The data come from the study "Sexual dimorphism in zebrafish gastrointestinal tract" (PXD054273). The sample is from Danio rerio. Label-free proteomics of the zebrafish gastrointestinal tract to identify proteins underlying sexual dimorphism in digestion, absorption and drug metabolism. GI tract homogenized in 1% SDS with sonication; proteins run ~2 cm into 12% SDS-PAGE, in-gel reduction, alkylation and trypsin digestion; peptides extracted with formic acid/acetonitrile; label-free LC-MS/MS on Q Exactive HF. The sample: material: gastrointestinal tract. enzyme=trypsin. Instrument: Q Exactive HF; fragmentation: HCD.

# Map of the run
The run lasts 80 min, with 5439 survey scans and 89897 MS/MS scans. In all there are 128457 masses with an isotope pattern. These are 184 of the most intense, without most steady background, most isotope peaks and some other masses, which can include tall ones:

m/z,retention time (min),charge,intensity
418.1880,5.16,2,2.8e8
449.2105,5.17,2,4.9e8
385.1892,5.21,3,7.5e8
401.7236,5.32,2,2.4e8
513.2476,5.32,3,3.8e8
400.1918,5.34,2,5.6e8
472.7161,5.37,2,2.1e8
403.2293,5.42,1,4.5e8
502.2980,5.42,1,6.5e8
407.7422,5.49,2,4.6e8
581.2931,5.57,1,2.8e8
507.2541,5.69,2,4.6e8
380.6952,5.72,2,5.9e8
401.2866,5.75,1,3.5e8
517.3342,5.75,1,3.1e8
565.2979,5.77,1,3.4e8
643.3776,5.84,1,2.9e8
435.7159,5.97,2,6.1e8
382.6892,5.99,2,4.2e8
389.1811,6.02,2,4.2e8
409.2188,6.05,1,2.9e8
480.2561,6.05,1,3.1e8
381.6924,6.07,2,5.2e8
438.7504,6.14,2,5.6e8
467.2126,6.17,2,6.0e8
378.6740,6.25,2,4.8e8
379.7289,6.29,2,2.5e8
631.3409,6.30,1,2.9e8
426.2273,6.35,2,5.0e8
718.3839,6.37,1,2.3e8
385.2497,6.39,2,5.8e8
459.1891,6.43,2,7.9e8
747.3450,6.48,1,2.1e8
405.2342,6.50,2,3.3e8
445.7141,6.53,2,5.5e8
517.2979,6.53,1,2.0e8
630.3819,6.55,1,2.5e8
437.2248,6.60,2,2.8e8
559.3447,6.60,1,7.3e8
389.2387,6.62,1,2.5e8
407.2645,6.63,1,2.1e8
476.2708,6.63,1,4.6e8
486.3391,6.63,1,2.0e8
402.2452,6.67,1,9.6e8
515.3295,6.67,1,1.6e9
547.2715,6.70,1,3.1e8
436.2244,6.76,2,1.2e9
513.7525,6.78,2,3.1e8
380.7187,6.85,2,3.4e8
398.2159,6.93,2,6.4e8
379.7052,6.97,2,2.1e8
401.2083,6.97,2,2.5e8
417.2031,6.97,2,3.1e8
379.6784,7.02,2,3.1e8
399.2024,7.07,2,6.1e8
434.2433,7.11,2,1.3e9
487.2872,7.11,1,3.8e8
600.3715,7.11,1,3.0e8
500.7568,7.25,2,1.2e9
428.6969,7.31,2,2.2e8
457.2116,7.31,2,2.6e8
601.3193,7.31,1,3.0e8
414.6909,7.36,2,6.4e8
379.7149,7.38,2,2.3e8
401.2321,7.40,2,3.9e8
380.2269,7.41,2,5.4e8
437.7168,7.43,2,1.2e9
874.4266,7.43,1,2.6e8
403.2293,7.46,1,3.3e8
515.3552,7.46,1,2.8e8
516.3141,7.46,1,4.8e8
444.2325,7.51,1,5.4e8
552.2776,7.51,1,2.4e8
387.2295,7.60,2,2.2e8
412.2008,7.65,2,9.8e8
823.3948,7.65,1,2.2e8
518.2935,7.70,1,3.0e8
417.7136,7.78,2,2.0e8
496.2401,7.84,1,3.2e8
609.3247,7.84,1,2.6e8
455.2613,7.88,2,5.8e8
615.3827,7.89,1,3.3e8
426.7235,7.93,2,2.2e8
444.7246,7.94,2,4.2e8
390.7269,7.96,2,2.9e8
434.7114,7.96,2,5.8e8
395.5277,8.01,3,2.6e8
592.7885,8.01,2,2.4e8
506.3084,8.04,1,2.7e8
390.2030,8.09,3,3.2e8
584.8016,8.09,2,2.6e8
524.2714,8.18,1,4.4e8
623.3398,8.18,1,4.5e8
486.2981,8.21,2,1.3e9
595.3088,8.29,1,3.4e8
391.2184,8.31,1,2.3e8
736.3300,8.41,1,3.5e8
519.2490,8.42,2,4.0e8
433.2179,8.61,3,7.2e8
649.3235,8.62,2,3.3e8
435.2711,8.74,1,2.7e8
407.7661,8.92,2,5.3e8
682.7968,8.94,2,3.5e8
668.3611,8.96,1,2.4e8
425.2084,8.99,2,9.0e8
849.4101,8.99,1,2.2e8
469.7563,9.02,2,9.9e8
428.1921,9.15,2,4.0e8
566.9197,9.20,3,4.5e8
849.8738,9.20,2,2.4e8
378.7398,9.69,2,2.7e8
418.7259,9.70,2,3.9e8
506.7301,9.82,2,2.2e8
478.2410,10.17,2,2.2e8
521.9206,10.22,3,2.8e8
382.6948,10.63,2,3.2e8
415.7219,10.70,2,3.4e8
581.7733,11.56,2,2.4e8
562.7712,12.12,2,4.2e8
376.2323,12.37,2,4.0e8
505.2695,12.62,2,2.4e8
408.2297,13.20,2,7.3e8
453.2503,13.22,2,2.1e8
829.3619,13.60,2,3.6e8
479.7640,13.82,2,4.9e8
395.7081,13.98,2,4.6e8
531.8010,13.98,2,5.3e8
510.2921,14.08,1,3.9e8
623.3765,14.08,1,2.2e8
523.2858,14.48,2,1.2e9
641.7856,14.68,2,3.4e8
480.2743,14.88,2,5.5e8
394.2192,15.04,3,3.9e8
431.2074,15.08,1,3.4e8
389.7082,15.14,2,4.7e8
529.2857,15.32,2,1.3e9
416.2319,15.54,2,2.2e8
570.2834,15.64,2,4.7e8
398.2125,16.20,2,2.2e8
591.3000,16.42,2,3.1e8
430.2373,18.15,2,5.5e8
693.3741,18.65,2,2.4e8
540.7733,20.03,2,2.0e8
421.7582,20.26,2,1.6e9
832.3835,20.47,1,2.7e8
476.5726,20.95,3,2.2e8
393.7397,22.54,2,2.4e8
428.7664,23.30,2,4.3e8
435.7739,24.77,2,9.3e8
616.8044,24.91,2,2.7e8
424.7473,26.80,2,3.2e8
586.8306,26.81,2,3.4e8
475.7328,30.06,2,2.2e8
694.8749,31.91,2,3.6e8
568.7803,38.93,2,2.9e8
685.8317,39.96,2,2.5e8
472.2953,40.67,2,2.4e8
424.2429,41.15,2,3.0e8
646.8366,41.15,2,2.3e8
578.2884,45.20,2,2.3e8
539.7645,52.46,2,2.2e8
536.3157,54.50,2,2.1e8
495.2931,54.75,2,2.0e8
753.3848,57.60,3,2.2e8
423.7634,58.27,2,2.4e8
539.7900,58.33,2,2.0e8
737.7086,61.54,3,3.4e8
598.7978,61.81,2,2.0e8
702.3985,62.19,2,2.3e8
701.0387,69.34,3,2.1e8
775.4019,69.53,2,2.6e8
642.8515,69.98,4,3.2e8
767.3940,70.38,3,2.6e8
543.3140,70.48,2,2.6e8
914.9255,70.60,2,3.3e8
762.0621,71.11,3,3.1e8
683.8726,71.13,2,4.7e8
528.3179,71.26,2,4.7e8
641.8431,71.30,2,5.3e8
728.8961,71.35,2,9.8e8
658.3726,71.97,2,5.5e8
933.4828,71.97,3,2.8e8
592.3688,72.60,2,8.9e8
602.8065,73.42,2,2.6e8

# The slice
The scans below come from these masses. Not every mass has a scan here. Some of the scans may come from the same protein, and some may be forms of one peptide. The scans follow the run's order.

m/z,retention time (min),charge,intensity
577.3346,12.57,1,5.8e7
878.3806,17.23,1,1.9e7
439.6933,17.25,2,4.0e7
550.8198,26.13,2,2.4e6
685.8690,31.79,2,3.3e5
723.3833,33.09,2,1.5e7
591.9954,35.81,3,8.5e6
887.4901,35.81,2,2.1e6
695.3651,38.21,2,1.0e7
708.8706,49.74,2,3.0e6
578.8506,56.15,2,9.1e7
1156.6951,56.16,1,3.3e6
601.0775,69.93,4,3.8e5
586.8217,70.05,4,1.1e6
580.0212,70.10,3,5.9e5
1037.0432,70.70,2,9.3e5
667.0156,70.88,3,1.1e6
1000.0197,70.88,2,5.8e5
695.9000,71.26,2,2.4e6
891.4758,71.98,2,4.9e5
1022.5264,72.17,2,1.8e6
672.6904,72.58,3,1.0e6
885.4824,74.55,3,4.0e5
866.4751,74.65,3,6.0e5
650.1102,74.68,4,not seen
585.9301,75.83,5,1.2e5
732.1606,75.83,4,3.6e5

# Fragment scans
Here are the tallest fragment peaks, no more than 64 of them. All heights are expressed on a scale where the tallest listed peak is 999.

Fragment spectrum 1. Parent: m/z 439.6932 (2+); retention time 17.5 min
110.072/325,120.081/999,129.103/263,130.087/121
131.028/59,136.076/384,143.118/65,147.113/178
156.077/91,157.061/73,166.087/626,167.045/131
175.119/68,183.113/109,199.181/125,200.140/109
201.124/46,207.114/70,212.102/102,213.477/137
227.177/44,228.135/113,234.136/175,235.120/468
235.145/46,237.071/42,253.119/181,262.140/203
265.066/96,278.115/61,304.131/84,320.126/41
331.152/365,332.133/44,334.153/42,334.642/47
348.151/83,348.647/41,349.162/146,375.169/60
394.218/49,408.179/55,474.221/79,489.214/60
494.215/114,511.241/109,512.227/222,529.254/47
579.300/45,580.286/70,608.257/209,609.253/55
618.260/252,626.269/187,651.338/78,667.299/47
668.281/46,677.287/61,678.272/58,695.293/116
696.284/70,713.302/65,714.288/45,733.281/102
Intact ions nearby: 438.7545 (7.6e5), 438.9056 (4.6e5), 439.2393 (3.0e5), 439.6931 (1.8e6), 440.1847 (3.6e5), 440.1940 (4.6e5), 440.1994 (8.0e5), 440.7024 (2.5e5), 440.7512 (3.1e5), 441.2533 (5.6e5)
Identified fragments:
110.07 → imm H
120.08 → imm F
136.08 → imm Y
166.09 → y1
212.10 → int(PN)
235.12 → b2
253.12 → y2
278.12 → int(NY)
331.15 → b3-H2O
332.13 → b3-NH3
348.15 → b6-H2O(2+)
349.16 → b3
375.17 → int(PNY)
489.21 → int(PNYN)
494.22 → b4-H2O
512.23 → b4
608.26 → b5-H2O
626.27 → b5
695.29 → b6-H2O
713.30 → b6
Match: HPNYNSF
Estimated confidence: 95%

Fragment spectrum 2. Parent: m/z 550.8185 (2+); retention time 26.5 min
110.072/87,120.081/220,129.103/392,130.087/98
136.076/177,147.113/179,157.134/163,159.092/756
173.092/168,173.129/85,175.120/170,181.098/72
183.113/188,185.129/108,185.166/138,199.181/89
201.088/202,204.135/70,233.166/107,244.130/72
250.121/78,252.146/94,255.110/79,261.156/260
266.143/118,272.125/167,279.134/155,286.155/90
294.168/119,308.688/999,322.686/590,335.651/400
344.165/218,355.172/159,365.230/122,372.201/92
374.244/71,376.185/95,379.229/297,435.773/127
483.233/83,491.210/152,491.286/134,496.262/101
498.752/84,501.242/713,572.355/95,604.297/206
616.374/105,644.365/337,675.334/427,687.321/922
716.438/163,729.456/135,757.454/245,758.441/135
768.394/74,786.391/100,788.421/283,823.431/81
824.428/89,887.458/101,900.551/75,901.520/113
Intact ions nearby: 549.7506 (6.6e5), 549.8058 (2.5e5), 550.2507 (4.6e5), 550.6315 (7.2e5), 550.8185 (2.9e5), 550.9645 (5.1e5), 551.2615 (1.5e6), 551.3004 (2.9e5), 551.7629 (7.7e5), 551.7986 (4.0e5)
Identified fragments:
129.10 → y1-H2O
130.09 → y1-NH3
147.11 → y1
173.09 → a2
201.09 → b2
204.14 → y2
244.13 → a3
272.13 → b3
374.24 → y4
716.44 → y7
900.55 → y9
Match: AEAIQTIAVGK
Estimated confidence: 80%

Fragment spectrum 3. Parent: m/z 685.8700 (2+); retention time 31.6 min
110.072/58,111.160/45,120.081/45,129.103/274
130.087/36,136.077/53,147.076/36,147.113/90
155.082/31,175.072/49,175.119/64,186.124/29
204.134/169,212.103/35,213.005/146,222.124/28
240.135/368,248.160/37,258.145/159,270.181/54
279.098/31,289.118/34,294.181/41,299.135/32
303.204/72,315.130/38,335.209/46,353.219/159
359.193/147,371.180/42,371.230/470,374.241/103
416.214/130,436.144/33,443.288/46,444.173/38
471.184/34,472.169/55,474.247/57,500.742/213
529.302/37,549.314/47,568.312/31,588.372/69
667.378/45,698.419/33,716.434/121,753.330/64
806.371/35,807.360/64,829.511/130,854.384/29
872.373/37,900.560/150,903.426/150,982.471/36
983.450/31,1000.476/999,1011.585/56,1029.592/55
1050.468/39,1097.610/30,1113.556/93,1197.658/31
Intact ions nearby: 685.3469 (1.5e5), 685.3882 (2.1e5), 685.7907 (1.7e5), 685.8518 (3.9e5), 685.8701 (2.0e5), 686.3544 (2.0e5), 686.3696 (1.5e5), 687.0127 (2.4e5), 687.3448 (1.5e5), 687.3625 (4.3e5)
Identified fragments:
129.10 → y1-H2O
130.09 → y1-NH3
147.08 → a2
147.11 → y1
175.07 → b2
186.12 → y2-H2O
204.13 → y2
289.12 → b3
303.20 → y3
374.24 → y4
471.18 → b5
588.37 → y6
698.42 → y7-H2O
716.43 → y7
829.51 → y8
900.56 → y9
1011.59 → y10
Match: SSNAE[Dehydrated]AIQTIAVGK
Estimated confidence: 50%
Runners-up: S[Dehydrated]SNAEAIQTIAVGK (confidence 10%); SS[Dehydrated]NAEAIQTIAVGK (confidence 10%)
Positional isomers that this scan does not fully resolve.

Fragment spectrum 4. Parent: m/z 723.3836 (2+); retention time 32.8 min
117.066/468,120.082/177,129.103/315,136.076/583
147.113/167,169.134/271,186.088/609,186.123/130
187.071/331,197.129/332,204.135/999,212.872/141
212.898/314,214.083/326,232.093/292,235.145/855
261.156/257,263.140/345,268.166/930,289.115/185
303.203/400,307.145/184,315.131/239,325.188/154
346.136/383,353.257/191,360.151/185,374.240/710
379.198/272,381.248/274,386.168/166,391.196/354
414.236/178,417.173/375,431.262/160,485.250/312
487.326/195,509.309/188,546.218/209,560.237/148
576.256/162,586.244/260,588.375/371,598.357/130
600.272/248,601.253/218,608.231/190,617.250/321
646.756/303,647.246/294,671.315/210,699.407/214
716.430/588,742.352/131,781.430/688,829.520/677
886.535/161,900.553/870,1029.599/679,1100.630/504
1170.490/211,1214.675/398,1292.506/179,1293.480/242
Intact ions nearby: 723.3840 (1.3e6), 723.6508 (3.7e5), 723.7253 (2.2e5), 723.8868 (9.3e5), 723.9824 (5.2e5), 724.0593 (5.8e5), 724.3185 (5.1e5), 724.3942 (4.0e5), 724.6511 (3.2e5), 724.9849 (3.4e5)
Identified fragments:
117.07 → a1
129.10 → y1-H2O
147.11 → y1
186.09 → int(NA)
186.12 → y2-H2O
204.14 → y2
214.08 → b2-H2O
232.09 → b2
303.20 → y3
315.13 → int(NAE)
346.14 → b3
374.24 → y4
386.17 → int(NAEA)
414.24 → int(AIQT)
417.17 → b4
487.33 → y5
546.22 → b5
588.38 → y6
617.25 → b6
699.41 → y7-NH3
716.43 → y7
829.52 → y8
900.55 → y9
1029.60 → y10
1100.63 → y11
1214.68 → y12
Match: [Carbamidomethyl]-SSNAEAIQTIAVGK
Estimated confidence: 70%

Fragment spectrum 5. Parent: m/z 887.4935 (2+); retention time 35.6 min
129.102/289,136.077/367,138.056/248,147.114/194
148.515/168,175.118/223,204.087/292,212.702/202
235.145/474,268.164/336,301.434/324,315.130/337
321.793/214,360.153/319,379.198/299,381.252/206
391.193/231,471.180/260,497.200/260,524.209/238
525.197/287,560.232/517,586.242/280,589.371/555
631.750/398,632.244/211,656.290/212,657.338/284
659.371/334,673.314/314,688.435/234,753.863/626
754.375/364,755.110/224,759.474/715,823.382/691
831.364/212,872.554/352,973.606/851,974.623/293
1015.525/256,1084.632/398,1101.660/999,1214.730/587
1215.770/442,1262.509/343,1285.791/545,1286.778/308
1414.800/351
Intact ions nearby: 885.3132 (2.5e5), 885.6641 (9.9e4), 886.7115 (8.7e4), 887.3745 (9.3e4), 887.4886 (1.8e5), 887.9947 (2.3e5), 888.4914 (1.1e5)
Identified fragments:
129.10 → y1-H2O
147.11 → y1
315.13 → int(NAE)
360.15 → b4
471.18 → b5-H2O
560.23 → b6
589.37 → y5
656.29 → b7-NH3
673.31 → b7
688.44 → y6
759.47 → y7
872.55 → y8
973.61 → y9
1015.53 → b10
1084.63 → y10-NH3
1101.66 → y10
1214.73 → y11
1285.79 → y12
1414.80 → y13
Match: SSNAEAIQTIAVGK[Carbamidomethyl]SIK
Estimated confidence: 70%

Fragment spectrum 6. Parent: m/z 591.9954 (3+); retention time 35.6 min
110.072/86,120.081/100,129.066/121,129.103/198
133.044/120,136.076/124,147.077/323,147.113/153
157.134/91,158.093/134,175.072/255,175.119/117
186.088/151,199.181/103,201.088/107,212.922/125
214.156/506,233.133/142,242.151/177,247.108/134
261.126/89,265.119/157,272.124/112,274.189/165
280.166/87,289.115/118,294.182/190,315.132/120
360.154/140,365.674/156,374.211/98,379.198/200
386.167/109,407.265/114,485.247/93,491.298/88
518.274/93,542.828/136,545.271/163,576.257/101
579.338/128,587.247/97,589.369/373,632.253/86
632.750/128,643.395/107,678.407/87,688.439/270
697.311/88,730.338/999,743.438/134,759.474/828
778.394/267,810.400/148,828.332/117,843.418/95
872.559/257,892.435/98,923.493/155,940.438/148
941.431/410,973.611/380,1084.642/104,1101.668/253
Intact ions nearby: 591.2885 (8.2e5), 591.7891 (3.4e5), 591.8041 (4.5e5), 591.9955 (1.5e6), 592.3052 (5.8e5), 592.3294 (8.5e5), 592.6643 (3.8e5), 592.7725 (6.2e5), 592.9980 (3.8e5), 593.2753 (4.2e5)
Identified fragments:
129.10 → y1-H2O
147.08 → a2
147.11 → y1
175.07 → b2
272.12 → int(AEA)
289.12 → b3
315.13 → int(NAE)
360.15 → b4
386.17 → int(NAEA)
542.83 → y10-NH3(2+)
589.37 → y5
643.40 → y12(2+)
688.44 → y6
743.44 → y14(2+)
759.47 → y7
872.56 → y8
973.61 → y9
1084.64 → y10-NH3
1101.67 → y10
Match: SSNAEAIQTIAVGK[Carbamidomethyl]SIK
Estimated confidence: 70%

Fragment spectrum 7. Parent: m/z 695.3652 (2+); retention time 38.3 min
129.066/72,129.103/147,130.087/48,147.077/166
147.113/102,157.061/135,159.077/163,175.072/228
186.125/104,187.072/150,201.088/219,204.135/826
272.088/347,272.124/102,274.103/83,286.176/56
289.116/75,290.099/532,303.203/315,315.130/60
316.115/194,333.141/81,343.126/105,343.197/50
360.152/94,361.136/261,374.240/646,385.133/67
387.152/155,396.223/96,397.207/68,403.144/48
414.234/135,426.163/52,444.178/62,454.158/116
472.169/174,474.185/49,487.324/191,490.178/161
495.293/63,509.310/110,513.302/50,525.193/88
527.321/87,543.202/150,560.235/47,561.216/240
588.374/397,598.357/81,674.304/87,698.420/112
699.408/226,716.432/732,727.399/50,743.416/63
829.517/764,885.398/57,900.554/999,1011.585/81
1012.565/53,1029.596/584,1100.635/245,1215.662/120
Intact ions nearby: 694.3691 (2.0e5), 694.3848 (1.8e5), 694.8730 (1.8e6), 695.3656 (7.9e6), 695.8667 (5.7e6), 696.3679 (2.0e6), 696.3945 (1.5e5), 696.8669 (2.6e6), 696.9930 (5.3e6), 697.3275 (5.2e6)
Identified fragments:
129.10 → y1-H2O
130.09 → y1-NH3
147.08 → a2
147.11 → y1
157.06 → b2-H2O
159.08 → int(N[Deamidated]A-CO)
175.07 → b2
186.13 → y2-H2O
187.07 → int(N[Deamidated]A)
201.09 → int(AE)
204.14 → y2
272.09 → b3-H2O
272.12 → int(AEA)
274.10 → int(SN[Deamidated]A)
286.18 → y3-NH3
290.10 → b3
303.20 → y3
316.12 → int(N[Deamidated]AE)
333.14 → a4
343.13 → b4-H2O
343.20 → int(IQT)
361.14 → b4
374.24 → y4
387.15 → int(N[Deamidated]AEA)
403.14 → int(SN[Deamidated]AE)
414.23 → int(AIQT)
472.17 → b5-H2O
487.32 → y5
490.18 → b5
543.20 → b6-H2O
561.22 → b6
588.37 → y6
674.30 → b7
698.42 → y7-H2O
699.41 → y7-NH3
716.43 → y7
829.52 → y8
885.40 → b9-H2O
900.55 → y9
1011.59 → y10-H2O
1012.57 → y10-NH3
1029.60 → y10
1100.64 → y11
1215.66 → y12
Match: SSN[Deamidated]AEAIQTIAVGK
Estimated confidence: 99%

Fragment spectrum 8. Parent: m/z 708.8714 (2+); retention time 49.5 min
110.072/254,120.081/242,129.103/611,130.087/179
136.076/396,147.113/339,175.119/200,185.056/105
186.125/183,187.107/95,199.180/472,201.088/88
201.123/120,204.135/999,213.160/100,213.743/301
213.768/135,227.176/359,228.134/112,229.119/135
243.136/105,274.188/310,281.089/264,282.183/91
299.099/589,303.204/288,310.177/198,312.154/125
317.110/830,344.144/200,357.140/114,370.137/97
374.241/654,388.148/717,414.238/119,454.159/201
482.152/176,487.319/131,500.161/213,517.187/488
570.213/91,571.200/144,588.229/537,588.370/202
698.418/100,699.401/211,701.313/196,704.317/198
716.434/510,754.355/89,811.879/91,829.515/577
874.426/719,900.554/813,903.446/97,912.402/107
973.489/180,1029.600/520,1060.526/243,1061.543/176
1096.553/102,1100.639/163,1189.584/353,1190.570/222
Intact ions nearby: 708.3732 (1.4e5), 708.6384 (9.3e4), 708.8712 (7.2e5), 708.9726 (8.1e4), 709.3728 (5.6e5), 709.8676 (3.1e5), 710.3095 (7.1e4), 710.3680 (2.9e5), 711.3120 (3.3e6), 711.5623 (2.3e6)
Relative to scan 7, the neutral mass is about 27.01 Da heavier. The peaks in common include that scan's y4, y5, y6, y7, y8, y9, y10 and y11. Moved by the same mass: scan 7's b3 to 317.11, b4 to 388.15, b5 to 517.19, b6 to 588.23, b7 to 701.31.
Identified fragments:
129.10 → y1-H2O
130.09 → y1-NH3
147.11 → y1
185.06 → b2-H2O
186.13 → y2-H2O
187.11 → y2-NH3
201.09 → int(AE)
204.14 → y2
228.13 → int(AVG)
299.10 → b3-H2O
303.20 → y3
317.11 → b3
370.14 → b4-H2O
374.24 → y4
388.15 → b4
414.24 → int(AIQT)
487.32 → y5
500.16 → b5-NH3
517.19 → b5
570.21 → b6-H2O
571.20 → b6-NH3
588.23 → b6
588.37 → y6
698.42 → y7-H2O
699.40 → y7-NH3
701.31 → b7
716.43 → y7
829.52 → y8
900.55 → y9
912.40 → b9-H2O
1029.60 → y10
1100.64 → y11
Match: [Formyl]-SSNAEAIQTIAVGK
Estimated confidence: 75%
Runners-up: S[Formyl]SNAEAIQTIAVGK (confidence 5%); SS[Formyl]NAEAIQTIAVGK (confidence 5%)
Positional isomers that this scan does not fully resolve.

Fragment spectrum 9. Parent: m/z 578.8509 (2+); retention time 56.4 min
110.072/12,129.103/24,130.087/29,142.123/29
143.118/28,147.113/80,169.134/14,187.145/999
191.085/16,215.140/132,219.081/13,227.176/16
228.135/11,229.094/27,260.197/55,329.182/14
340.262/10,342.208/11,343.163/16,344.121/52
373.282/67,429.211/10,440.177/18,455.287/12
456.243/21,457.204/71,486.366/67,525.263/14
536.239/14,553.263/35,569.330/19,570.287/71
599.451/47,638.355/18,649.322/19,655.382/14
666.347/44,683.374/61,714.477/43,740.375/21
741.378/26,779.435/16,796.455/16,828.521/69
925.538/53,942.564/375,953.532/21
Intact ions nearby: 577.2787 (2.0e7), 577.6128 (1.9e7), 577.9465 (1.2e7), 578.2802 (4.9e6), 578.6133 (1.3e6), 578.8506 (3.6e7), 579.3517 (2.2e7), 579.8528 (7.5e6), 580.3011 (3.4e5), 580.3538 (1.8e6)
Identified fragments:
129.10 → y1-H2O
130.09 → y1-NH3
147.11 → y1
187.15 → a2
215.14 → b2
227.18 → int(IL)
228.14 → int(IN)
229.09 → int(NN)
260.20 → y2
329.18 → b3
340.26 → int(ILL)
343.16 → int(NDI)
344.12 → int(NND)
373.28 → y3
455.29 → int(DILL)
456.24 → int(NDIL)
457.20 → int(INND)
486.37 → y4
599.45 → y5
714.48 → y6
828.52 → y7
925.54 → y8-NH3
942.56 → y8
Match: TINNDILLIK
Estimated confidence: 99%

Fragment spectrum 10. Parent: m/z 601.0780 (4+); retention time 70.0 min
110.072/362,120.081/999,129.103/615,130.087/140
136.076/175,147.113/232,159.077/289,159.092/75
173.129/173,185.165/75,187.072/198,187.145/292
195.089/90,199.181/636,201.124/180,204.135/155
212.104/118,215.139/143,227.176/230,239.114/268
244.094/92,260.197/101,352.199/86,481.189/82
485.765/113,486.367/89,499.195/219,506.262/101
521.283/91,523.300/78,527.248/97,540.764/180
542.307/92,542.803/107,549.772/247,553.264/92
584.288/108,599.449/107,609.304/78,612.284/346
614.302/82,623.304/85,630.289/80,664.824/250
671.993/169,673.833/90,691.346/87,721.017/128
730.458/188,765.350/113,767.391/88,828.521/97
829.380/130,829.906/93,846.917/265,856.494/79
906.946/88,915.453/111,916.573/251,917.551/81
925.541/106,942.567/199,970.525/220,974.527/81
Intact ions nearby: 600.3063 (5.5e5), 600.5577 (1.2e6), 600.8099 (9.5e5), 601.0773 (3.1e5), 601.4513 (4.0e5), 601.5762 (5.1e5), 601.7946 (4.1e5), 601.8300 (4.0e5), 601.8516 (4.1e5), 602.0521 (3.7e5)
Identified fragments:
110.07 → imm H
120.08 → imm F
129.10 → y1-H2O
130.09 → y1-NH3
136.08 → imm Y
147.11 → y1
173.13 → a2
187.15 → y3(2+)
201.12 → b2
260.20 → y2
486.37 → y4
523.30 → b4
540.76 → b9-H2O(2+)
549.77 → b9(2+)
599.45 → y5
614.30 → b10-H2O(2+)
623.30 → b10(2+)
664.82 → b11-H2O(2+)
673.83 → b11(2+)
828.52 → y7
925.54 → y8-NH3
942.57 → y8
Match: SIKH[Carbamidomethyl]PNYNSFTINNDILLIK
Estimated confidence: 45%
Runners-up: SIK[Carbamidomethyl]HPNYNSFTINNDILLIK (confidence 20%)
Positional isomers that this scan does not fully resolve.

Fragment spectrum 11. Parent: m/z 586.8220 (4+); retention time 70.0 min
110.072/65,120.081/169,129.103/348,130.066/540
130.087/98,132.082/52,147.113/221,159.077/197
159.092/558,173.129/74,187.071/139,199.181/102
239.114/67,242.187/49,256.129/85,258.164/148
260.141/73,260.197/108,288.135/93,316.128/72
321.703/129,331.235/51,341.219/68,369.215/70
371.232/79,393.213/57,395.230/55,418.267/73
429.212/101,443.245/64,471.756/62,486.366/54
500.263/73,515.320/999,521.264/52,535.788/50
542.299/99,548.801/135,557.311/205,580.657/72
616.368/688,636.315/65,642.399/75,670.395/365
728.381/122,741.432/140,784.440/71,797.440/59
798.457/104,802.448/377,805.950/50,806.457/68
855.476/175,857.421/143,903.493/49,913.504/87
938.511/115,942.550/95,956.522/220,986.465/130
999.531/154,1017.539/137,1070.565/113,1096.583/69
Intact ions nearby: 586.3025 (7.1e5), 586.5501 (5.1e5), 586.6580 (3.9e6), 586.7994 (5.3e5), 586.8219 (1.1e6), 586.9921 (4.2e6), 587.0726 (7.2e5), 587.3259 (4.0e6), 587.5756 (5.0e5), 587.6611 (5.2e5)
Compared with scan 9, the neutral mass is about 1187.57 Da heavier. Shared peaks include that scan's y1, y2 and y4.
Identified fragments:
110.07 → imm H
120.08 → imm F
129.10 → y1-H2O
130.09 → y1-NH3
147.11 → y1
173.13 → a2
242.19 → y2-H2O
260.20 → y2
486.37 → y4
521.26 → b9(2+)
636.32 → b11-H2O(2+)
999.53 → y17-H2O(2+)
Match: SIKHPNYNSFTINNDILLIK
Estimated confidence: 90%
Probable second peptide in the scan: DAEEWFFTK, charge 2, m/z 586.77; its peaks: b2 187.07, y3 395.23, y4 542.30, y5 728.38, y6 857.42, y7 986.47

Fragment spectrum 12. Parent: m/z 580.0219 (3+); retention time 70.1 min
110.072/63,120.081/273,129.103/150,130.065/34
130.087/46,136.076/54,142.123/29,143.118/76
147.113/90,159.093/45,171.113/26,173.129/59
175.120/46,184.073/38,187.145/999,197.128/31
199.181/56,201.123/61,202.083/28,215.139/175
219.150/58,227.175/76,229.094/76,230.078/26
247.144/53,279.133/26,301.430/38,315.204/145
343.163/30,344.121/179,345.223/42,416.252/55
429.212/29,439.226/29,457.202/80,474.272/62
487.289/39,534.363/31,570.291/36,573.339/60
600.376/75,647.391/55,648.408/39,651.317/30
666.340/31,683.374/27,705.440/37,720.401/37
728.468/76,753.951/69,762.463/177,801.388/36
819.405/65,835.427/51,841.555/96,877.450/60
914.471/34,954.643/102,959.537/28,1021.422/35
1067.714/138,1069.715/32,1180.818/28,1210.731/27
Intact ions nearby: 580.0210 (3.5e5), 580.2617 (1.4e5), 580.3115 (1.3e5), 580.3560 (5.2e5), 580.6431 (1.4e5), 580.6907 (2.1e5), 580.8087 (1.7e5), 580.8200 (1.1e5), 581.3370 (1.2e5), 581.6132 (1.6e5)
Relative to scan 9, this peptide measures about 581.36 Da heavier. Recurring here: that scan's b2 and y1. Moved by the same mass: that scan's y2 to 841.56 (y8 here), y3 to 954.64 (y9 here), y4 to 1067.71 (y10 here), y5 to 1180.82 (y11 here).
Identified fragments:
129.10 → y1-H2O
130.09 → y1-NH3
147.11 → y1
187.15 → a2
197.13 → b2-H2O
199.18 → int(IL-CO)
201.12 → y2-NH3
202.08 → int(ND-CO)
215.14 → b2
227.18 → int(IL)
229.09 → int(NN)
230.08 → int(ND)
315.20 → y3
343.16 → int(NDI)
344.12 → int(NND)
416.25 → y4
457.20 → int(INND)
487.29 → y5
534.36 → y10(2+)
600.38 → y6
705.44 → y13(2+)
728.47 → y7
753.95 → y14-NH3(2+)
762.46 → y14(2+)
841.56 → y8
954.64 → y9
1067.71 → y10
1180.82 → y11
Match: TINNDILLIKLATPAK
Estimated confidence: 99%

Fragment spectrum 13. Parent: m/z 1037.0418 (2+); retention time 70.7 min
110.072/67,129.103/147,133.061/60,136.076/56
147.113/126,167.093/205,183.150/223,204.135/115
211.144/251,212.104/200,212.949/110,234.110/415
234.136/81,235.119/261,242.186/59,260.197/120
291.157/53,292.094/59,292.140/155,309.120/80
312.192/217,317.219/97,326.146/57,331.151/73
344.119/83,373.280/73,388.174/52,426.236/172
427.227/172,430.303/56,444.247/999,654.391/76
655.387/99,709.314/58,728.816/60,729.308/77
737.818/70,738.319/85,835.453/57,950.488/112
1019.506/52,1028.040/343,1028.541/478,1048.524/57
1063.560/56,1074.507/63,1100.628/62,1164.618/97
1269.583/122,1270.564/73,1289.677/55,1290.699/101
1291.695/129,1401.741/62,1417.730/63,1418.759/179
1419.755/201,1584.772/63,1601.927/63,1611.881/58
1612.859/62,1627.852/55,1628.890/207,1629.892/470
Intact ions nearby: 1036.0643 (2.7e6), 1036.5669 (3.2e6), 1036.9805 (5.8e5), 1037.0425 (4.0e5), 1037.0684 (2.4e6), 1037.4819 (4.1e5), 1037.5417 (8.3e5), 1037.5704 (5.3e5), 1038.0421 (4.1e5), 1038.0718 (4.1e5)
Identified fragments:
110.07 → imm H
129.10 → y1-H2O
136.08 → imm Y
147.11 → y1
235.12 → b2
242.19 → y2-H2O
260.20 → y2
331.15 → b3-H2O
373.28 → y3
728.82 → b12-H2O(2+)
729.31 → b12-NH3(2+)
737.82 → b12(2+)
738.32 → b12(2+) isotope
1028.04 → precursor-H2O(2+)
1028.54 → precursor-H2O(2+) isotope
1074.51 → b9
Match: HPNYNSFTINND[Carbamidomethyl]ILLIK
Estimated confidence: 30%

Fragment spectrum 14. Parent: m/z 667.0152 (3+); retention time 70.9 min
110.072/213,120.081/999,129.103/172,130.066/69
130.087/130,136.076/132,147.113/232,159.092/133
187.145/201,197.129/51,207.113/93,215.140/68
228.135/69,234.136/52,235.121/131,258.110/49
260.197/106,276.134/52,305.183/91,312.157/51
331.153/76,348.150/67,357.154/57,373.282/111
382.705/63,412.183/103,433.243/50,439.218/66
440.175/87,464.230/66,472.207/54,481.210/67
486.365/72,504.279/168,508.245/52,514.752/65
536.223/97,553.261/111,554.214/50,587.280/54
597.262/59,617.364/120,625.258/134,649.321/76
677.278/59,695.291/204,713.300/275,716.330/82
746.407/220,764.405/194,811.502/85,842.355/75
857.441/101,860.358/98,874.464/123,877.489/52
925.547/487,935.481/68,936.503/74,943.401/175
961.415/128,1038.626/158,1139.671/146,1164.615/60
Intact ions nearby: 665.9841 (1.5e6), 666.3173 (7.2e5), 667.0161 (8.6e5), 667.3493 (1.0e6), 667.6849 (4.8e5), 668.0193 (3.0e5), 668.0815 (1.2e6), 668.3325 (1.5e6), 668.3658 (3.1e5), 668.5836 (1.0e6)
Relative to scan 11, this peptide measures about 345.24 Da lighter. Shared peaks include scan 11's y1, y2 and y4.
Identified fragments:
110.07 → imm H
120.08 → imm F
129.10 → y1-H2O
130.09 → y1-NH3
136.08 → imm Y
147.11 → y1
187.15 → y3(2+)
197.13 → int(TI-H2O)
215.14 → int(TI)
228.14 → int(IN)
235.12 → b2
260.20 → y2
331.15 → b3-H2O
348.15 → b6-H2O(2+)
357.15 → b6(2+)
373.28 → y3
439.22 → int(N[Ammonia-loss]DIL)
472.21 → b8-H2O(2+)
481.21 → b8(2+)
486.37 → y4
695.29 → b6-H2O
713.30 → b6
811.50 → y7
842.36 → b7-H2O
860.36 → b7
874.46 → y15-NH3(2+)
925.55 → y8
943.40 → b8-H2O
961.42 → b8
1038.63 → y9
1139.67 → y10
Match: HPNYNSFTINN[Ammonia-loss]DILLIK
Estimated confidence: 50%
Runners-up: HPNYNSFTIN[Ammonia-loss]NDILLIK (confidence 20%)
Positional isomers that this scan does not fully resolve.

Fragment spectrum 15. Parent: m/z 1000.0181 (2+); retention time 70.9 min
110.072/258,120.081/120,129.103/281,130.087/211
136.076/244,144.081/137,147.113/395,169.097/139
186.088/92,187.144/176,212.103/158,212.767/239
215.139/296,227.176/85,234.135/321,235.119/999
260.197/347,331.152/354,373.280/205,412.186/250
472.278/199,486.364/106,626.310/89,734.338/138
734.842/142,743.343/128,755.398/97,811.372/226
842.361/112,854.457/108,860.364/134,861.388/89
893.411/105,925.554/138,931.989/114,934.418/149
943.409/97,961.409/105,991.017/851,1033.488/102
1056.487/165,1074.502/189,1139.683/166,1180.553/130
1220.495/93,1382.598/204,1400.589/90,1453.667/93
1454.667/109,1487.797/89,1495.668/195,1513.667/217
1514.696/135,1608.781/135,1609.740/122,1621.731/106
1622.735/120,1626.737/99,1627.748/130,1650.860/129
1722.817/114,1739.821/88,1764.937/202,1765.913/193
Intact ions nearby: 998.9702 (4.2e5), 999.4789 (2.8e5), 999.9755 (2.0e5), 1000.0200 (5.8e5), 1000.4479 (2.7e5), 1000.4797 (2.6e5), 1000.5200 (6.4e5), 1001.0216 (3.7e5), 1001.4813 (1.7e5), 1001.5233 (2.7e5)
Identified fragments:
110.07 → imm H
120.08 → imm F
129.10 → y1-H2O
130.09 → y1-NH3
136.08 → imm Y
147.11 → y1
187.14 → int(TI-CO)
212.10 → int(PN)
215.14 → int(TI)
227.18 → int(IL)
235.12 → b2
260.20 → y2
331.15 → b3-H2O
373.28 → y3
486.36 → y4
842.36 → b7-H2O
860.36 → b7
943.41 → b8-H2O
961.41 → b8
991.02 → precursor-H2O(2+)
1056.49 → b9-H2O
1074.50 → b9
1139.68 → y10
1382.60 → b12-H2O
1400.59 → b12
1487.80 → y13
1495.67 → b13-H2O
1513.67 → b13
1609.74 → b14-NH3
1626.74 → b14
1627.75 → b14 isotope
1650.86 → y14
1722.82 → b15-NH3
1739.82 → b15
1764.94 → y15
Match: HPNYNSFTIN[Ammonia-loss]NDILLIK
Estimated confidence: 35%
Runners-up: HPNYNSFTINN[Ammonia-loss]DILLIK (confidence 35%)
Positional isomers that this scan does not fully resolve.

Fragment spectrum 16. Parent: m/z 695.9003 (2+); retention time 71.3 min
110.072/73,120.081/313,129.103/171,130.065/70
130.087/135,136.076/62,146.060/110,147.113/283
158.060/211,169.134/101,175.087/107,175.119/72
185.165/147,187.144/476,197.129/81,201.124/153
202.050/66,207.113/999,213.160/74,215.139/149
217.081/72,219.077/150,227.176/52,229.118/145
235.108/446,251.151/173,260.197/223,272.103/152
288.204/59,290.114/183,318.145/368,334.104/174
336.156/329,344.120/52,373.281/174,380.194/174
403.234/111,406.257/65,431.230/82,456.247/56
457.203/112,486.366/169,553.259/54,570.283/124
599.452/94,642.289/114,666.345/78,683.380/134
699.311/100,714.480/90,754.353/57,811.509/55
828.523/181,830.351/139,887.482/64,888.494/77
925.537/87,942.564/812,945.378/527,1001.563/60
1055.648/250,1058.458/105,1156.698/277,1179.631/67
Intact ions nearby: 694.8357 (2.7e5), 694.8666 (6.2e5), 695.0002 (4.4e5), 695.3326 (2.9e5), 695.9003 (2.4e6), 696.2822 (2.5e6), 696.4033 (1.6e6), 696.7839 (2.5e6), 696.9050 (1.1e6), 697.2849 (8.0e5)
Against scan 9, this peptide measures about 234.10 Da heavier. The peaks in common include that scan's y1, y2, y3, y4, y5, y6, y7 and y8.
Identified fragments:
120.08 → imm F
129.10 → y1-H2O
130.09 → y1-NH3
147.11 → y1
187.14 → int(TI-CO)
197.13 → int(TI-H2O)
201.12 → int(DI-CO)
207.11 → a2
215.14 → int(TI)
227.18 → int(IL)
229.12 → int(DI)
235.11 → b2
260.20 → y2
318.15 → b3-H2O
336.16 → b3
344.12 → int(NND)
373.28 → y3
431.23 → b4-H2O
456.25 → int(NDIL)
457.20 → int(INND)
486.37 → y4
599.45 → y5
714.48 → y6
828.52 → y7
925.54 → y8-NH3
942.56 → y8
1055.65 → y9
1156.70 → y10
Match: SFTINNDILLIK
Estimated confidence: 99%

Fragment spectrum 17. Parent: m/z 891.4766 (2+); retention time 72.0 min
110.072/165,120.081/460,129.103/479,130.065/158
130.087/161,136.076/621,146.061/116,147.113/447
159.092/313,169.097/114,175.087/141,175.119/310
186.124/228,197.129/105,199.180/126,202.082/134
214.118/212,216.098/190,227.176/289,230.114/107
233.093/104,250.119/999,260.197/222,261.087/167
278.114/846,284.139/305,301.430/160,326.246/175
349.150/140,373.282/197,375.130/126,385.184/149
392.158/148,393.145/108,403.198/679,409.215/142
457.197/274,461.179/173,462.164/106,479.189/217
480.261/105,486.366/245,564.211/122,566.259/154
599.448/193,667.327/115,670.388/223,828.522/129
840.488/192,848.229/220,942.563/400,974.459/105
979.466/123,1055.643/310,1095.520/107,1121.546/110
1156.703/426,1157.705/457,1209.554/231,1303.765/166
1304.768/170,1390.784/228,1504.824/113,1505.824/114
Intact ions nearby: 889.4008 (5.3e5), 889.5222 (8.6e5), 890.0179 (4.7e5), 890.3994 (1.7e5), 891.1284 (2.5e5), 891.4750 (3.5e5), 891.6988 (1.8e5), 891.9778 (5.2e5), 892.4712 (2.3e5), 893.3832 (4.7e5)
Relative to scan 16, the neutral mass is about 391.15 Da heavier. Shared peaks include that scan's y2, y3, y4, y5, y7, y8, y9 and y10.
Identified fragments:
120.08 → imm F
129.10 → y1-H2O
130.09 → y1-NH3
136.08 → imm Y
147.11 → y1
199.18 → int(IL-CO)
202.08 → int(NS)
227.18 → int(IL)
250.12 → a2
260.20 → y2
261.09 → b2-NH3
278.11 → b2
349.15 → int(NSF)
373.28 → y3
375.13 → b3-NH3
392.16 → b3
461.18 → b4-H2O
462.16 → b4-NH3
479.19 → b4
486.37 → y4
599.45 → y5
828.52 → y7
942.56 → y8
1055.64 → y9
1156.70 → y10
1157.71 → y10 isotope
1303.77 → y11
1304.77 → y11 isotope
1390.78 → y12
Match: NYNSFTINNDILLIK
Estimated confidence: 99%

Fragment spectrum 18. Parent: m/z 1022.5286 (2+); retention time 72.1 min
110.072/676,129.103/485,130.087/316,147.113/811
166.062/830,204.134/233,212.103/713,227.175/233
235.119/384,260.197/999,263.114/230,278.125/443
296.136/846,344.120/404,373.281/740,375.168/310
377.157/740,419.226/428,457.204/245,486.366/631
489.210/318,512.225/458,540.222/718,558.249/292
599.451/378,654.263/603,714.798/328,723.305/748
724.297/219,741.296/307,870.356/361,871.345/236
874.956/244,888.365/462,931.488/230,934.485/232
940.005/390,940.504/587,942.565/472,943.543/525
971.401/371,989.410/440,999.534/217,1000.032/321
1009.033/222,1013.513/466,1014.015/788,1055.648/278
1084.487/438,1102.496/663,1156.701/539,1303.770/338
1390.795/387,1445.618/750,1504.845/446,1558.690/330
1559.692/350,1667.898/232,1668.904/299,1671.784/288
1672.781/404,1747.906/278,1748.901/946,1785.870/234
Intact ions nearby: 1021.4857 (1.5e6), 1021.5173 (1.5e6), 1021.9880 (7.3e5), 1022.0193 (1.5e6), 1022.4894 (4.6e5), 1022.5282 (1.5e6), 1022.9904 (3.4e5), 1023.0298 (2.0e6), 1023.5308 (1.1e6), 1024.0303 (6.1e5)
Compared with scan 17, the neutral mass is about 262.10 Da heavier. Recurring here: scan 17's y3, y4, y5, y8, y9, y10, y11 and y12. Shifted by that mass: that scan's b2 to 540.22 (b4 here), b3 to 654.26 (b5 here), b4 to 741.30 (b6 here).
Identified fragments:
110.07 → imm H
129.10 → y1-H2O
130.09 → y1-NH3
147.11 → y1
166.06 → b1
212.10 → int(PN)
227.18 → int(IL)
235.12 → a2
260.20 → y2
263.11 → b2
344.12 → int(NND)
373.28 → y3
375.17 → int(PNY)
377.16 → b3
457.20 → int(INND)
486.37 → y4
489.21 → int(PNYN)
512.23 → a4
540.22 → b4
599.45 → y5
654.26 → b5
714.80 → b12-NH3(2+)
723.31 → b12(2+)
741.30 → b6
870.36 → b7-H2O
871.35 → b7-NH3
888.37 → b7
931.49 → y16-NH3(2+)
940.01 → y16(2+)
940.50 → y16(2+) isotope
942.57 → y8
971.40 → b8-H2O
989.41 → b8
1014.02 → precursor-NH3(2+)
1055.65 → y9
1084.49 → b9-H2O
1102.50 → b9
1156.70 → y10
1303.77 → y11
1390.80 → y12
1445.62 → b12
1504.85 → y13
1558.69 → b13
1559.69 → b13 isotope
1667.90 → y14
1668.90 → y14 isotope
1671.78 → b14
1672.78 → b14 isotope
Match: [Formyl]-HPNYNSFTINNDILLIK
Estimated confidence: 90%

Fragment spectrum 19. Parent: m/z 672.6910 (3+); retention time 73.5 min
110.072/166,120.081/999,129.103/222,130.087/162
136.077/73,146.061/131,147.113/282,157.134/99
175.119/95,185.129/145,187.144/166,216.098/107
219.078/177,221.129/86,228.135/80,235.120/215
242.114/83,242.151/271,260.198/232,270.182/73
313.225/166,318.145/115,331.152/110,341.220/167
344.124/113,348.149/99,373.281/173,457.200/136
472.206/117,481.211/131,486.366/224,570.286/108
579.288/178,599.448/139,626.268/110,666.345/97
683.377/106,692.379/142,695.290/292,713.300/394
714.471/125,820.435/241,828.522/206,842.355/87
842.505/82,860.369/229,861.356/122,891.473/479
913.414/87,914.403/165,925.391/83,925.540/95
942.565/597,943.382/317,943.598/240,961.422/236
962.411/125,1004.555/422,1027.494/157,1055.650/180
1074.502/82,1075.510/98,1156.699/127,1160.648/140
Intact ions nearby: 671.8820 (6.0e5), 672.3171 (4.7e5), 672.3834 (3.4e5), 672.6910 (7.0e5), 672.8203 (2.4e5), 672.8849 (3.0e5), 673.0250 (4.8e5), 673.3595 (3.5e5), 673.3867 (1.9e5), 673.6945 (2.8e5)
Relative to scan 18, this peptide measures about 27.99 Da lighter. Recurring here: scan 18's y1, y2, y3, y4, y5, y8, y9 and y10. Moved by the same mass: that scan's b2 to 235.12, b5 to 626.27, b6 to 713.30, b7 to 860.37, b8 to 961.42.
Identified fragments:
110.07 → imm H
120.08 → imm F
129.10 → y1-H2O
130.09 → y1-NH3
136.08 → imm Y
147.11 → y1
187.14 → y3(2+)
228.14 → int(IN)
235.12 → b2
260.20 → y2
331.15 → b3-H2O
344.12 → int(NND)
348.15 → b6-H2O(2+)
373.28 → y3
472.21 → b8-H2O(2+)
481.21 → b8(2+)
486.37 → y4
599.45 → y5
626.27 → b5
695.29 → b6-H2O
713.30 → b6
714.47 → y6
828.52 → y7
842.36 → b7-H2O
860.37 → b7
891.47 → y15(2+)
925.54 → y8-NH3
942.57 → y8
961.42 → b8
1055.65 → y9
1074.50 → b9
1075.51 → b9 isotope
1156.70 → y10
Match: HPNYNSFTINNDILLIK
Estimated confidence: 99%

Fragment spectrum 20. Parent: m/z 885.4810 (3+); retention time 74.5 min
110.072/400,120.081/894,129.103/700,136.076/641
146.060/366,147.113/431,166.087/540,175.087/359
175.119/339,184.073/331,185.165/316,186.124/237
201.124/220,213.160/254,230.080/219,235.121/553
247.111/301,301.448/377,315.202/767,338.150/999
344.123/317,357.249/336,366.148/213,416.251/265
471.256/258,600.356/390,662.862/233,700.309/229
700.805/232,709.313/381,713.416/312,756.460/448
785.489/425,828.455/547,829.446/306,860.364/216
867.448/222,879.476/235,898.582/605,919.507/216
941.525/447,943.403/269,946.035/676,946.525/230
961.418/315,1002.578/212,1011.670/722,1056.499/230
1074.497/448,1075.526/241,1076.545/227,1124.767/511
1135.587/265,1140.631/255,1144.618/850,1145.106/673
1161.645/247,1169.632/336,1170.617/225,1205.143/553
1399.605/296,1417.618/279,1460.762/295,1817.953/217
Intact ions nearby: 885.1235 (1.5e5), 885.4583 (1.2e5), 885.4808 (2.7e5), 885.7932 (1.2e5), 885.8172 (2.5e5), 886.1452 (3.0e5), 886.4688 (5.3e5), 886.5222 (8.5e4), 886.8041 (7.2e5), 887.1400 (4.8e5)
Against scan 19, this peptide measures about 638.37 Da heavier. Recurring here: scan 19's b2, b7, b8, b9 and y1. Shifted by that mass: scan 19's y2 to 898.58 (y8 here), y3 to 1011.67 (y9 here).
Identified fragments:
110.07 → imm H
120.08 → imm F
129.10 → y1-H2O
136.08 → imm Y
147.11 → y1
175.09 → b3(2+)
201.12 → y2-NH3
230.08 → int(ND)
235.12 → b2
315.20 → y3
344.12 → int(NND)
416.25 → y4
700.31 → b12-H2O(2+)
700.81 → b12-NH3(2+)
709.31 → b12(2+)
785.49 → y7
860.36 → b7
879.48 → precursor-H2O(3+)
898.58 → y8
943.40 → b8-H2O
961.42 → b8
1011.67 → y9
1056.50 → b9-H2O
1074.50 → b9
1144.62 → y20-H2O(2+)
1145.11 → y20-NH3(2+)
1170.62 → b20(2+)
1399.61 → b12-H2O
1417.62 → b12
Match: HPNYNSFTINNDILLIK[Carbamidomethyl]LATPAK
Estimated confidence: 70%

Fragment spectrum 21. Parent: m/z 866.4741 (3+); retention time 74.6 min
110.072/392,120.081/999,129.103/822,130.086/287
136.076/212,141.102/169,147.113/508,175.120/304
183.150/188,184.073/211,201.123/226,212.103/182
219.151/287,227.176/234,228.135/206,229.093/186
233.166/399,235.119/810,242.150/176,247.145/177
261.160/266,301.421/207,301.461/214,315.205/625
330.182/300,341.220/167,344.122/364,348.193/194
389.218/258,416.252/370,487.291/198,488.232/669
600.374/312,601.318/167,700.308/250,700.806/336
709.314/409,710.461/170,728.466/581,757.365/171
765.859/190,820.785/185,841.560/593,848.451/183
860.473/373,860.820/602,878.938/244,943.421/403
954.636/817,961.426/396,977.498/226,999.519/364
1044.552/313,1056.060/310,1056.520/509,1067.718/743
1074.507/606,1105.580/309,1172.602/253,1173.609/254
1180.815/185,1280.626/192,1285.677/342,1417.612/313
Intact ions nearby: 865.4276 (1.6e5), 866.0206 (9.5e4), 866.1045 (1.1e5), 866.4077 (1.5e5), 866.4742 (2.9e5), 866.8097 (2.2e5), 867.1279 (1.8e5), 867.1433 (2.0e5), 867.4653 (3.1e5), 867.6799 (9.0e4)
Against scan 19, the neutral mass is about 581.35 Da heavier. The peaks in common include scan 19's b2, b8, b9 and y1. Moved by the same mass: that scan's y2 to 841.56 (y8 here), y3 to 954.64 (y9 here), y4 to 1067.72 (y10 here), y5 to 1180.82 (y11 here).
Identified fragments:
110.07 → imm H
120.08 → imm F
129.10 → y1-H2O
130.09 → y1-NH3
136.08 → imm Y
147.11 → y1
201.12 → y2-NH3
212.10 → int(PN)
227.18 → int(IL)
228.14 → int(IN)
229.09 → int(NN)
235.12 → b2
315.21 → y3
344.12 → int(NND)
416.25 → y4
487.29 → y5
600.37 → y6
700.31 → b12-H2O(2+)
700.81 → b12-NH3(2+)
709.31 → b12(2+)
710.46 → y7-H2O
728.47 → y7
765.86 → b13(2+)
841.56 → y8
860.47 → precursor-H2O(3+)
878.94 → b15(2+)
943.42 → b8-H2O
954.64 → y9
961.43 → b8
999.52 → b17(2+)
1056.06 → b18(2+)
1067.72 → y10
1074.51 → b9
1180.82 → y11
1417.61 → b12
Match: HPNYNSFTINNDILLIKLATPAK
Estimated confidence: 99%

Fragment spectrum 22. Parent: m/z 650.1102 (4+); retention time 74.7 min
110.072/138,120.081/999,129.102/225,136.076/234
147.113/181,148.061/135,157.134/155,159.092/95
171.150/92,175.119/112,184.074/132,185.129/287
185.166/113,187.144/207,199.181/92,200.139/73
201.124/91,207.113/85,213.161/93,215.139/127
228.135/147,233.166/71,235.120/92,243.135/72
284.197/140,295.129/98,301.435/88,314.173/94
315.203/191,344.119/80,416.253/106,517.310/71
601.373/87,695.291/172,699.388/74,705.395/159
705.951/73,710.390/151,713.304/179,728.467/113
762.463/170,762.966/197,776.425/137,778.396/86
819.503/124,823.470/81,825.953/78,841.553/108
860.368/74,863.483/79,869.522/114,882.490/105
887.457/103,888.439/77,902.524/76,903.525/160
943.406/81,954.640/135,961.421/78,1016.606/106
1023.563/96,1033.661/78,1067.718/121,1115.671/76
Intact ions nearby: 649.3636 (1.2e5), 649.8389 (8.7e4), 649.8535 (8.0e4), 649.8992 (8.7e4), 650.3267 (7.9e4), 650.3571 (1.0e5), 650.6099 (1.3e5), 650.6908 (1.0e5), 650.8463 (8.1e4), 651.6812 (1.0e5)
Same neutral mass as scan 21, in a different charge state and at about the same time. The peaks in common include that scan's b8, y1, y3, y4, y7, y8, y9 and y10.
Identified fragments:
110.07 → imm H
120.08 → imm F
129.10 → y1-H2O
136.08 → imm Y
147.11 → y1
200.14 → y2-H2O
201.12 → y2-NH3
235.12 → b2
315.20 → y3
344.12 → int(NND)
416.25 → y4
695.29 → b6-H2O
713.30 → b6
728.47 → y7
762.46 → y14(2+)
762.97 → y14(2+) isotope
841.55 → y8
860.37 → b7
869.52 → y16(2+)
943.41 → b8-H2O
954.64 → y9
961.42 → b8
1067.72 → y10
Match: HPNYNSFTINNDILLIKLATPAK
Estimated confidence: 99%

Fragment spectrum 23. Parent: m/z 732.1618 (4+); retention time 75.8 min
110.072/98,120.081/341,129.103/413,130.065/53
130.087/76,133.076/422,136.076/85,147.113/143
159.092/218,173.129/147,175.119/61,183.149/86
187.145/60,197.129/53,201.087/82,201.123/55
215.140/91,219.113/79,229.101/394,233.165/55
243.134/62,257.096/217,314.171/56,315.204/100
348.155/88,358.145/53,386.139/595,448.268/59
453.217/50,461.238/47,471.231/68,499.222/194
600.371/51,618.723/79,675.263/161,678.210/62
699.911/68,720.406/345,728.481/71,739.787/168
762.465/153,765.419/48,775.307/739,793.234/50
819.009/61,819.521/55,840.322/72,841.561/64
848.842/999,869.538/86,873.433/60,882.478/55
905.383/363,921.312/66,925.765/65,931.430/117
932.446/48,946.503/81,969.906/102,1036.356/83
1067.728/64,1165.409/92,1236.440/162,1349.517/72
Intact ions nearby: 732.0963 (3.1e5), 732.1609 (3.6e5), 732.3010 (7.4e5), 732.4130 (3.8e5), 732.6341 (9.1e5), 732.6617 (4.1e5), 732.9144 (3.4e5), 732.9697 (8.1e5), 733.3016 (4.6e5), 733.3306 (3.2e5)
Compared with scan 22, the neutral mass is about 328.21 Da heavier. The peaks in common include that scan's y1, y3, y7, y8, y10, y14(2+) and y16(2+).
Identified fragments:
110.07 → imm H
120.08 → imm F
129.10 → y1-H2O
130.09 → y1-NH3
136.08 → imm Y
147.11 → y1
173.13 → a2
201.12 → b2
315.20 → y3
448.27 → b4-H2O
600.37 → y6
728.48 → y7
762.47 → y14(2+)
819.01 → y15(2+)
841.56 → y8
869.54 → y16(2+)
873.43 → b15(2+)
1067.73 → y10
Match: SIKHPNYNSFTINNDILLIKLATPAK
Estimated confidence: 90%

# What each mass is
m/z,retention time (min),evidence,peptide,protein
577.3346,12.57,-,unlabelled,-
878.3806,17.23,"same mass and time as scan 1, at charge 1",HPNYNSF,ctrb.1
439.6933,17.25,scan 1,HPNYNSF,ctrb.1
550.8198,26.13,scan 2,AEAIQTIAVGK (uncertain),"ctrb.1, if the peptide is right"
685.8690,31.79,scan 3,SSNAE[Dehydrated]AIQTIAVGK (uncertain),"ctrb.1, if the peptide is right"
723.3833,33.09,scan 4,[Carbamidomethyl]-SSNAEAIQTIAVGK (uncertain),"ctrb.1, if the peptide is right"
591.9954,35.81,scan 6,SSNAEAIQTIAVGK[Carbamidomethyl]SIK (uncertain),"ctrb.1, if the peptide is right"
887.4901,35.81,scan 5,SSNAEAIQTIAVGK[Carbamidomethyl]SIK (uncertain),"ctrb.1, if the peptide is right"
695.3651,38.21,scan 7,SSN[Deamidated]AEAIQTIAVGK,ctrb.1
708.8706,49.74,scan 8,[Formyl]-SSNAEAIQTIAVGK (site uncertain),ctrb.1
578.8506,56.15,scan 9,TINNDILLIK,ctrb.1
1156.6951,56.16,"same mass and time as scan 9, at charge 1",TINNDILLIK,ctrb.1
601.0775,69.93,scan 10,SIKH[Carbamidomethyl]PNYNSFTINNDILLIK (only a guess),"ctrb.1, if the peptide is right"
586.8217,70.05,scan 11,SIKHPNYNSFTINNDILLIK,ctrb.1
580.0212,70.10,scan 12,TINNDILLIKLATPAK,ctrb.1
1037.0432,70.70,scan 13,HPNYNSFTINND[Carbamidomethyl]ILLIK (only a guess),"ctrb.1, if the peptide is right"
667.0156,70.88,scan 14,HPNYNSFTINN[Ammonia-loss]DILLIK (uncertain),"ctrb.1, if the peptide is right"
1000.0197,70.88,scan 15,HPNYNSFTIN[Ammonia-loss]NDILLIK (only a guess),"ctrb.1, if the peptide is right"
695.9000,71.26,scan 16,SFTINNDILLIK,ctrb.1
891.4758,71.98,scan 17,NYNSFTINNDILLIK,ctrb.1
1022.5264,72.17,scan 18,[Formyl]-HPNYNSFTINNDILLIK,ctrb.1
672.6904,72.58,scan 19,HPNYNSFTINNDILLIK,ctrb.1
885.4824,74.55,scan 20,HPNYNSFTINNDILLIK[Carbamidomethyl]LATPAK (uncertain),"ctrb.1, if the peptide is right"
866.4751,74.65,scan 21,HPNYNSFTINNDILLIKLATPAK,ctrb.1
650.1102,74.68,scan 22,HPNYNSFTINNDILLIKLATPAK,ctrb.1
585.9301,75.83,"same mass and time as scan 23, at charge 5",SIKHPNYNSFTINNDILLIKLATPAK,ctrb.1
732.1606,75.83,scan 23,SIKHPNYNSFTINNDILLIKLATPAK,ctrb.1

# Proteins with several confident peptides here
- Scans 1, 7, 8, 9, 11, 12, 16, 17, 18, 19, 21, 22 and 23: 10 peptides of chymotrypsin (ctrb.1, Q7SX97). These scans cover residues 92-131 of its 263 residues. Scans 2, 3, 4, 5, 6, 10, 13, 14, 15 and 20 may belong here too.